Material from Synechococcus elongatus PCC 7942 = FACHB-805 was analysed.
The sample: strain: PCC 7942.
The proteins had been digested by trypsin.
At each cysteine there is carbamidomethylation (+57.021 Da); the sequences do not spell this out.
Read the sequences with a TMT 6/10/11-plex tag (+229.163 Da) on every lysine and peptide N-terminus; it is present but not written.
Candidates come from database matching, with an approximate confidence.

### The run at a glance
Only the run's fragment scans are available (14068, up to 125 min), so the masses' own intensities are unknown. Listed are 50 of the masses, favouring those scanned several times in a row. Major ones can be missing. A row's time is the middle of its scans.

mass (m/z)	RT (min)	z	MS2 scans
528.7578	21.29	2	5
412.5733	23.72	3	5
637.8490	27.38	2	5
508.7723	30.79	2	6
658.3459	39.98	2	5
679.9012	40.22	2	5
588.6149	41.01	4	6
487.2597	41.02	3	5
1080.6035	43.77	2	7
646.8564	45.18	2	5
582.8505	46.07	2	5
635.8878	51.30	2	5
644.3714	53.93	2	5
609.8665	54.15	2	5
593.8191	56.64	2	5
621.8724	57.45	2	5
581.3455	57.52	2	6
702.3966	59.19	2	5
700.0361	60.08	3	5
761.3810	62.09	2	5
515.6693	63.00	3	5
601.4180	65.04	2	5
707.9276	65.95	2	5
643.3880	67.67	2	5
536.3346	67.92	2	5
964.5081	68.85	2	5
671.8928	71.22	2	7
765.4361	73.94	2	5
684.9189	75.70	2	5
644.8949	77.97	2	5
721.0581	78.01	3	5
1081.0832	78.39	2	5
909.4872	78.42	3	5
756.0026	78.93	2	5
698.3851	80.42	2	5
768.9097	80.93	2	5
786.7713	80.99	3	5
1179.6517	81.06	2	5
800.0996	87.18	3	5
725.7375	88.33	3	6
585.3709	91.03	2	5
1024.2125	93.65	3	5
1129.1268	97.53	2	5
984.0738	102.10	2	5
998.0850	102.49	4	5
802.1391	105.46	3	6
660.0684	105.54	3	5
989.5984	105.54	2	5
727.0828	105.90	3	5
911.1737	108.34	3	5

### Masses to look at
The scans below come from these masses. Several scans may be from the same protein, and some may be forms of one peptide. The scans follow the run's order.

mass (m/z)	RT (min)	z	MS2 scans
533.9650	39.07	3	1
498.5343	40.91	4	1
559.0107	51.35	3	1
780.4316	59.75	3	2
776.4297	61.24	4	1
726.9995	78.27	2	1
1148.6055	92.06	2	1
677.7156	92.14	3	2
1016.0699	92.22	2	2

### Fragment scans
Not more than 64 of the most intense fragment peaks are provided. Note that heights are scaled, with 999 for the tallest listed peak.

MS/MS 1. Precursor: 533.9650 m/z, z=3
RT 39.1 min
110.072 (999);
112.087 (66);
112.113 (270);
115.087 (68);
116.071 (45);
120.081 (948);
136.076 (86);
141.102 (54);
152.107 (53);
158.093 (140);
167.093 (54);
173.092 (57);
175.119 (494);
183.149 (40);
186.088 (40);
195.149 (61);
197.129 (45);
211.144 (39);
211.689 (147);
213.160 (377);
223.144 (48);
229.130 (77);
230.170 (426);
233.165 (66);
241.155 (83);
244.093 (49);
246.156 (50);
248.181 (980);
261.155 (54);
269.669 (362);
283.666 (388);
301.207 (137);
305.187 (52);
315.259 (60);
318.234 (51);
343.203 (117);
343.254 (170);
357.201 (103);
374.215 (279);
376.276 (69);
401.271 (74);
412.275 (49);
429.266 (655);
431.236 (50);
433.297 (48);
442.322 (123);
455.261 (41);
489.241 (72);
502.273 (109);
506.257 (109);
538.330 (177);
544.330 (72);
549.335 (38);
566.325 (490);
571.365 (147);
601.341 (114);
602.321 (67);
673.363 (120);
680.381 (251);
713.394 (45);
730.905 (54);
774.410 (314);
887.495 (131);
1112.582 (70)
Possible peptides:
1. AQHFITAIDQAR [confident]
Fragment matches: 110.07 imm H, 112.09 imm R-NH3, 120.08 imm F, 158.09 y1-NH3, 173.09 internal TA, 175.12 y1, 229.13 y2-NH3, 230.17 tag ion, 244.09 internal DQ, 246.16 y2, 283.67 b3(2+), 301.21 b1, 357.20 b4(2+), 374.22 y3, 401.27 a2, 429.27 b2, 455.26 b6-H2O(2+), 489.24 y4, 538.33 a3, 566.33 b3, 602.32 y5, 673.36 y6, 713.39 b4, 774.41 y7, 887.50 y8

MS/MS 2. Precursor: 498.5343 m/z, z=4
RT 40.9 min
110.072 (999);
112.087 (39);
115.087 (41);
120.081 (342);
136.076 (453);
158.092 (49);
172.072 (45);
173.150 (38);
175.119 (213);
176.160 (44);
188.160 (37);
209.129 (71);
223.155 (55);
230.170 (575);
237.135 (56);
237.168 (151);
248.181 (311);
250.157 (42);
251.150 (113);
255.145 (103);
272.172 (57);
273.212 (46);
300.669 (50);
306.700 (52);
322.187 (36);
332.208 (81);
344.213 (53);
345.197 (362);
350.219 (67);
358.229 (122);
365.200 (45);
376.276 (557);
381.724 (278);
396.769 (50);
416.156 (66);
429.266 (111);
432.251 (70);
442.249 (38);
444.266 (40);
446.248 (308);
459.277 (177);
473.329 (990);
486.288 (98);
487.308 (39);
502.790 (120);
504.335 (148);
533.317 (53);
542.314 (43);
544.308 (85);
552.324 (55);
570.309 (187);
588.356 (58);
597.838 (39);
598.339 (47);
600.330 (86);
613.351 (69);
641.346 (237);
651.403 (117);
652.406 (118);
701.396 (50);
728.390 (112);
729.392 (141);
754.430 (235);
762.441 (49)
Possible peptides:
1. DPQALHLVHYDPK [confident]
Fragment matches: 110.07 imm H, 136.08 imm Y, 223.16 internal LH-CO, 230.17 tag ion, 237.14 internal VH, 237.17 y2(2+), 251.15 internal LH, 322.19 internal ALH, 345.20 b1, 350.22 internal HLV, 376.28 y1, 416.16 internal HYD, 442.25 b2, 446.25 b6(2+), 473.33 y2, 502.79 b7(2+), 542.31 a3, 552.32 b8(2+), 570.31 b3, 588.36 y3, 613.35 a4, 641.35 b4, 754.43 b5
Another precursor seems to contribute: QAGNQLFQK (3+, m/z 497.96): 429.27 b2, 486.29 b3, 504.34 y2, 600.33 b4, 651.40 y3, 728.39 b5

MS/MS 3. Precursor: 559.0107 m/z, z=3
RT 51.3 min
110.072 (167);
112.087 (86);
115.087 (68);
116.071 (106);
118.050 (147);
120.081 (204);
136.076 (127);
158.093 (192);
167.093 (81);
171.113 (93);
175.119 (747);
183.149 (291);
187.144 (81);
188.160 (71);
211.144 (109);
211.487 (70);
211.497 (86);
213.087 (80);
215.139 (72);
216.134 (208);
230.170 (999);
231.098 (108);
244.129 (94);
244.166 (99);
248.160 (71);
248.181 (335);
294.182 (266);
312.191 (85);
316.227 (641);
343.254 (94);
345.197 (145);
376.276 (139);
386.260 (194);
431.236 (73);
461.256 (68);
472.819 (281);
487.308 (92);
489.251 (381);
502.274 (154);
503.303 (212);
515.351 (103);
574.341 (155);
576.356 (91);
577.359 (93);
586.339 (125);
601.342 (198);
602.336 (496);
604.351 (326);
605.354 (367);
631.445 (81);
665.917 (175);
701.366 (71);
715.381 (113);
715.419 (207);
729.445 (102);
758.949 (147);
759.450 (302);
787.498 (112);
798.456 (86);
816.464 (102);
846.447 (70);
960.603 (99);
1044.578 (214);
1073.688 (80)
Possible peptides:
1. DGSILTLDVKR [confident]
Fragment matches: 112.09 imm R-NH3, 158.09 y1-NH3, 175.12 y1, 230.17 tag ion, 316.23 y3(2+), 345.20 b1, 461.26 a3, 489.25 b3, 515.35 y2-NH3, 574.34 a4, 602.34 b4, 631.45 y3, 665.92 y10(2+), 715.42 b5, 729.45 y4-NH3, 798.46 b6-H2O, 816.46 b6, 960.60 y6, 1044.58 b8, 1073.69 y7

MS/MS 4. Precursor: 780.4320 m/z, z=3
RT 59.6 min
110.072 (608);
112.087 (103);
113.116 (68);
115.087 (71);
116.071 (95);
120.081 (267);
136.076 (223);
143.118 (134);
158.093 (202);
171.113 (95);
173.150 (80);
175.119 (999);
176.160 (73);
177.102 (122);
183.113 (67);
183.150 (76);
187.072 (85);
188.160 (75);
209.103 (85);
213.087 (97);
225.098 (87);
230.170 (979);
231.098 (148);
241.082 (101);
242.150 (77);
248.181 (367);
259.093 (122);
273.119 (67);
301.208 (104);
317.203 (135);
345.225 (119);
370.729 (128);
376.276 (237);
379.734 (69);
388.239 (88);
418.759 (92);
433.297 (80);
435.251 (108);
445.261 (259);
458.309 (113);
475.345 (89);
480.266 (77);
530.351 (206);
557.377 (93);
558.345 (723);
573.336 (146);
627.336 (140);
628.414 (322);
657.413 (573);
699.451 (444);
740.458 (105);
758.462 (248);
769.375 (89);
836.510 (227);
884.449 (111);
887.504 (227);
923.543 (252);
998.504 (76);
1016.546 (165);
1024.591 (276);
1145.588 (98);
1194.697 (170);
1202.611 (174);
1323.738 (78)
Possible peptides:
1. ASGIVTEEEGLTSHAAVIGLR [confident]
Fragment matches: 110.07 imm H, 112.09 imm R-NH3, 143.12 internal GI-CO, 158.09 y1-NH3, 171.11 internal GI, 175.12 y1, 187.07 internal EG, 209.10 internal HA, 213.09 internal TE-H2O, 225.10 internal SH, 230.17 tag ion, 231.10 internal TE, 241.08 internal EE-H2O, 242.15 internal AAV, 259.09 internal EE, 301.21 b1, 345.23 y3, 388.24 b2, 418.76 y8(2+), 445.26 b3, 458.31 y4, 530.35 a4, 557.38 y5, 558.35 b4, 628.41 y6, 657.41 b5, 699.45 y7, 758.46 b6, 836.51 y8, 887.50 b7, 923.54 y9, 1016.55 b8, 1024.59 y10, 1145.59 b9, 1194.70 y12, 1202.61 b10, 1323.74 y13

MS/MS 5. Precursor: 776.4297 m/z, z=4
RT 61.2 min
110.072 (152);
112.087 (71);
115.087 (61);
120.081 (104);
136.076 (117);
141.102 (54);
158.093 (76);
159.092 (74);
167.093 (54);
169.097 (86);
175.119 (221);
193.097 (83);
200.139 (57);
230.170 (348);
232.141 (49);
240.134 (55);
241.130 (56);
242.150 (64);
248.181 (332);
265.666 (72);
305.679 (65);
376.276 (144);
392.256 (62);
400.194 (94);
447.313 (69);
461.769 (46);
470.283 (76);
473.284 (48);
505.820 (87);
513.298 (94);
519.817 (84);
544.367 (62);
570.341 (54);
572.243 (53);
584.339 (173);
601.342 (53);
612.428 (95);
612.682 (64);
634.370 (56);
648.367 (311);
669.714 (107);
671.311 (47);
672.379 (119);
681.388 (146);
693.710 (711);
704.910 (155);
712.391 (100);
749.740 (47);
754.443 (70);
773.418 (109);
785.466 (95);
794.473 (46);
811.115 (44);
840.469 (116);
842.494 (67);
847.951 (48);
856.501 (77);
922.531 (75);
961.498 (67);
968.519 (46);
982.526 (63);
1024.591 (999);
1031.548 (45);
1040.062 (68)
Possible peptides:
1. GSRPALAGVEQLVGDRQDPAALAQLQGR [confident]
Fragment matches: 112.09 imm R-NH3, 141.10 internal PA-CO, 158.09 y1-NH3, 169.10 internal PA, 175.12 y1, 230.17 tag ion, 232.14 y2, 240.13 internal PAA, 242.15 internal QL, 265.67 b3(2+), 305.68 b4-NH3(2+), 400.19 internal DRQ, 461.77 b8-NH3(2+), 470.28 b8(2+), 473.28 y4, 513.30 b3-NH3, 519.82 b9(2+), 584.34 b10(2+), 601.34 y5, 612.68 b16(3+), 648.37 b11(2+), 672.38 y6, 681.39 b5-NH3, 693.71 b18(3+), 704.91 b12(2+), 712.39 y13(2+), 749.74 b20(3+), 754.44 b13(2+), 773.42 b21(3+), 785.47 y7, 794.47 b6-NH3, 811.12 b22(3+), 840.47 b15(2+), 847.95 y16(2+), 856.50 y8, 922.53 b8-NH3, 968.52 y18(2+), 1024.59 y10, 1031.55 b18-NH3(2+), 1040.06 b18(2+)

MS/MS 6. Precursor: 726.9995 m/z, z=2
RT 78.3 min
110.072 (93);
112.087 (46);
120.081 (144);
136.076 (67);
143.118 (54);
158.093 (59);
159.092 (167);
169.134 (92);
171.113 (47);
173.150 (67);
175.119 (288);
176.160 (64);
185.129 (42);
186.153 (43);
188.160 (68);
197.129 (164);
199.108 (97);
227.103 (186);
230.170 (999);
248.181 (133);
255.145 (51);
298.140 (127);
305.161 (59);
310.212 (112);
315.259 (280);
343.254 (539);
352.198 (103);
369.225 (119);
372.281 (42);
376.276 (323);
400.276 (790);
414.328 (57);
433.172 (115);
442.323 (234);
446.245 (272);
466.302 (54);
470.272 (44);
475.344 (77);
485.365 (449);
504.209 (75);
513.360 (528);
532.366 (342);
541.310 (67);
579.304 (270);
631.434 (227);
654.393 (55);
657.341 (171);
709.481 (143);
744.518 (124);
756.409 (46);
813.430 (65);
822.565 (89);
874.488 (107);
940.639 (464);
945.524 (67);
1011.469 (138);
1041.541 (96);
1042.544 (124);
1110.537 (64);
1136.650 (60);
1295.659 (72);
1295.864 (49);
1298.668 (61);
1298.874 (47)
Possible peptides:
1. LGIPVIVGVK [confident]
Fragment matches: 143.12 internal GI-CO, 169.13 internal PV-CO, 171.11 internal GI, 197.13 internal PV, 230.17 tag ion, 310.21 internal IPV, 315.26 a1, 343.25 b1, 372.28 a2, 376.28 y1, 400.28 b2, 466.30 internal PVIVG, 475.34 y2, 485.37 a3, 513.36 b3, 532.37 y3, 631.43 y4, 709.48 b5, 744.52 y5, 822.57 b6, 940.64 y7
Another precursor seems to contribute: TDPNVGLDPEALALATPPR (3+, m/z 726.06): 175.12 y1, 369.23 y3, 446.25 b2, 470.27 y4, 541.31 y5, 654.39 y6, 657.34 b4, 756.41 b5, 813.43 b6, 1041.54 b8

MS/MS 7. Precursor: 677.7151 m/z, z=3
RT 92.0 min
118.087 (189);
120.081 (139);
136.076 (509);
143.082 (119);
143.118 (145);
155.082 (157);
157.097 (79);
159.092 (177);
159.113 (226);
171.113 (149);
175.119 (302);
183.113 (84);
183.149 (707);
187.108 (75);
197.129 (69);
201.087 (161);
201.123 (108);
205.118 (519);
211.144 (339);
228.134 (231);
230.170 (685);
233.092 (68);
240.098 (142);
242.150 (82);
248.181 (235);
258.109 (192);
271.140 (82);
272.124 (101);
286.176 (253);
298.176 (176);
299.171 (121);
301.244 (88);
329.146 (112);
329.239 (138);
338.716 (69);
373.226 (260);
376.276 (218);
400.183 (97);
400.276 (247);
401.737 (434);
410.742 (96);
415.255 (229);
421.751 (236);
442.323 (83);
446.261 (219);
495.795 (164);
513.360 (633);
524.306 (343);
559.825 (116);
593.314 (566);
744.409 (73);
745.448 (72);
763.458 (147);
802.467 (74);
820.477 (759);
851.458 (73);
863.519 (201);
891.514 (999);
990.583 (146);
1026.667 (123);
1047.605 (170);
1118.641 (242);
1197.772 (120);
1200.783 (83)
Possible peptides:
1. GLLYSGAVGAVAAEQPISV [confident]
Fragment matches: 118.09 y1, 136.08 imm Y, 187.11 y2-H2O, 205.12 y2, 228.13 internal GAV, 230.17 tag ion, 242.15 internal AVA, 272.12 internal AAE, 298.18 internal PIS, 299.17 internal AVGA, 329.15 internal AEQ, 400.18 internal AAEQ, 400.28 b2, 415.26 y4, 513.36 b3, 745.45 b5-H2O, 763.46 b5, 802.47 b6-H2O, 820.48 b6, 863.52 a7, 891.51 b7, 990.58 b8, 1047.61 b9, 1118.64 b10

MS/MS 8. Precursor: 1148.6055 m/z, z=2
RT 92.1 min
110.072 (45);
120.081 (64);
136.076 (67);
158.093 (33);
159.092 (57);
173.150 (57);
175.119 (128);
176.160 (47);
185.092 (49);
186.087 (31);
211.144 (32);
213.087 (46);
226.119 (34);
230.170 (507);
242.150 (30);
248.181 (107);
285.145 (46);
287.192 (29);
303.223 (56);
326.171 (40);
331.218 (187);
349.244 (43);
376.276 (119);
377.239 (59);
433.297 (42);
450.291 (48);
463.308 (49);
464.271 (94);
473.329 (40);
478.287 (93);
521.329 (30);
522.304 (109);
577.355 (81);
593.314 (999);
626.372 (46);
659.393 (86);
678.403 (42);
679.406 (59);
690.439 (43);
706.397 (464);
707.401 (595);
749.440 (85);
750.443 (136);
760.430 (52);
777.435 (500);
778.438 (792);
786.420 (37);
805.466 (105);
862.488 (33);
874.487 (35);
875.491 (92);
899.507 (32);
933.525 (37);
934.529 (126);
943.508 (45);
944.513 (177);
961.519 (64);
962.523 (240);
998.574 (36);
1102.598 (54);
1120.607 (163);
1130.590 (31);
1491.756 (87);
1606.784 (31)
Possible peptides:
1. FSLIDGLQNSLQNDYLAR [probable]
Fragment matches: 120.08 imm F, 136.08 imm Y, 158.09 y1-NH3, 175.12 y1, 230.17 tag ion, 349.24 a1, 377.24 b1, 464.27 b2, 522.30 y4, 577.36 b3, 690.44 b4, 805.47 b5, 862.49 b6, 1491.76 y13, 1606.78 y14

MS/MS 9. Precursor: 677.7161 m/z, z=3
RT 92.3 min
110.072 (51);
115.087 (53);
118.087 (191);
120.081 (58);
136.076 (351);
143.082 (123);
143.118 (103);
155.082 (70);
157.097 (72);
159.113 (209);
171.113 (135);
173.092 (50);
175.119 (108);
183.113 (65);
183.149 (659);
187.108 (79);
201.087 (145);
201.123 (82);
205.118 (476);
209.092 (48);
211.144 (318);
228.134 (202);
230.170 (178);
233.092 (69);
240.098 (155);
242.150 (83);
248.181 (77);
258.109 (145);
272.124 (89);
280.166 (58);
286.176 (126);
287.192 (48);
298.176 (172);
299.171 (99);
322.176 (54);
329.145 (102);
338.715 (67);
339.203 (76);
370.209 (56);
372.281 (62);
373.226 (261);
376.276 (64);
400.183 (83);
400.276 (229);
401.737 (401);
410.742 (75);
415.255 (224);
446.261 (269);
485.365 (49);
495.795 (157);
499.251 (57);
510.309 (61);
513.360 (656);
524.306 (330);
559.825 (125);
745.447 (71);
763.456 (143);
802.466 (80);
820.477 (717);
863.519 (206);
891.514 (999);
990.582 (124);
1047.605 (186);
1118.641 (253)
Same precursor as scan 7 and at about the same time. Recurring here: scan 7's b6, b7, b8, b9, b10, y1, y2 and y4.
Possible peptides:
1. GLLYSGAVGAVAAEQPISV [confident]
Fragment matches: 115.09 internal AA-CO, 118.09 y1, 136.08 imm Y, 143.08 internal AA, 143.12 internal AV-CO, 157.10 internal VG, 171.11 internal AV, 173.09 internal AE-CO, 183.11 internal IS-H2O, 183.15 internal PI-CO, 187.11 y2-H2O, 201.09 internal AE, 201.12 internal IS, 205.12 y2, 211.14 internal PI, 228.13 internal GAV, 230.17 tag ion, 240.10 internal EQ-H2O, 242.15 internal AVA, 258.11 internal EQ, 272.12 internal AAE, 280.17 internal PIS-H2O, 287.19 b1, 298.18 internal PIS, 299.17 internal AVGA, 329.15 internal AEQ, 339.20 internal QPI, 372.28 a2, 400.18 internal AAEQ, 400.28 b2, 415.26 y4, 485.37 a3, 513.36 b3, 745.45 b5-H2O, 763.46 b5, 802.47 b6-H2O, 820.48 b6, 863.52 a7, 891.51 b7, 990.58 b8, 1047.61 b9, 1118.64 b10

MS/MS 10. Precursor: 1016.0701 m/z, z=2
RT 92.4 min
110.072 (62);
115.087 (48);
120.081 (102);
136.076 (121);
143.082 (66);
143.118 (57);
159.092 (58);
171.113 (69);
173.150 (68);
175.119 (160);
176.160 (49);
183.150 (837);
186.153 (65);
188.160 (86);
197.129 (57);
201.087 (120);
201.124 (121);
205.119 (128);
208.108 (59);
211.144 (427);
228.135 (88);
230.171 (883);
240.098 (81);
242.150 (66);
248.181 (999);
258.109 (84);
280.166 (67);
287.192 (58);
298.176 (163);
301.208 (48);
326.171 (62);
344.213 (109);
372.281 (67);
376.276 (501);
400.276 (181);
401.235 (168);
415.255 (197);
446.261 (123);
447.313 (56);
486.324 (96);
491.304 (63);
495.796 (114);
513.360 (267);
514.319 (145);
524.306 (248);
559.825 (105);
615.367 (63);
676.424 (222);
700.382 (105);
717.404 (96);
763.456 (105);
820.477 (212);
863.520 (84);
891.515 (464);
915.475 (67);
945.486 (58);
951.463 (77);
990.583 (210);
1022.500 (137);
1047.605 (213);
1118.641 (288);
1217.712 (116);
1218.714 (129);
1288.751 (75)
The same neutral mass as scan 9, in a different charge state and at about the same time. The peaks in common include that scan's b5, b6, b7, b8, b9, b10, y2 and y4.
Possible peptides:
1. GLLYSGAVGAVAAEQPISV [confident]
Fragment matches: 136.08 imm Y, 205.12 y2, 228.14 internal GAV, 230.17 tag ion, 242.15 internal AVA, 280.17 internal PIS-H2O, 287.19 b1, 298.18 internal PIS, 372.28 a2, 400.28 b2, 415.26 y4, 513.36 b3, 676.42 b4, 763.46 b5, 820.48 b6, 863.52 a7, 891.52 b7, 990.58 b8, 1047.61 b9, 1118.64 b10, 1217.71 b11, 1218.71 b11 M+1, 1288.75 b12

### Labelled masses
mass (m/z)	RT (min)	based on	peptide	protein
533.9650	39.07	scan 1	AQHFITAIDQAR	UDP-glucose 4-epimerase (Q31M63)
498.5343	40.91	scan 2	DPQALHLVHYDPK	UDP-glucose 4-epimerase (Q31M63)
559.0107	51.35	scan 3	DGSILTLDVKR	Pyruvate kinase (Q31S39)
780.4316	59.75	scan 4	ASGIVTEEEGLTSHAAVIGLR	Pyruvate kinase (Q31S39)
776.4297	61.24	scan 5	GSRPALAGVEQLVGDRQDPAALAQLQGR	UDP-glucose 4-epimerase (Q31M63)
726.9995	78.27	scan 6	LGIPVIVGVK	Pyruvate kinase (Q31S39)
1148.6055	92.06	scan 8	FSLIDGLQNSLQNDYLAR	UDP-glucose 4-epimerase (Q31M63)
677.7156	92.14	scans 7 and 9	GLLYSGAVGAVAAEQPISV	Pyruvate kinase (Q31S39)
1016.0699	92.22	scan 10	GLLYSGAVGAVAAEQPISV	Pyruvate kinase (Q31S39)

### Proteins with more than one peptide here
- Scans 1, 2, 5 and 8: 4 peptides of UDP-glucose 4-epimerase (Synpcc7942_1826, Q31M63). These scans cover residues 33-60, 227-239, 253-264 and 273-290 of its 313 residues.
- Scans 3, 4, 6, 7, 9 and 10: 4 peptides of Pyruvate kinase (Synpcc7942_0098, Q31S39). These scans cover residues 527-557 and 565-594 of its 594 residues.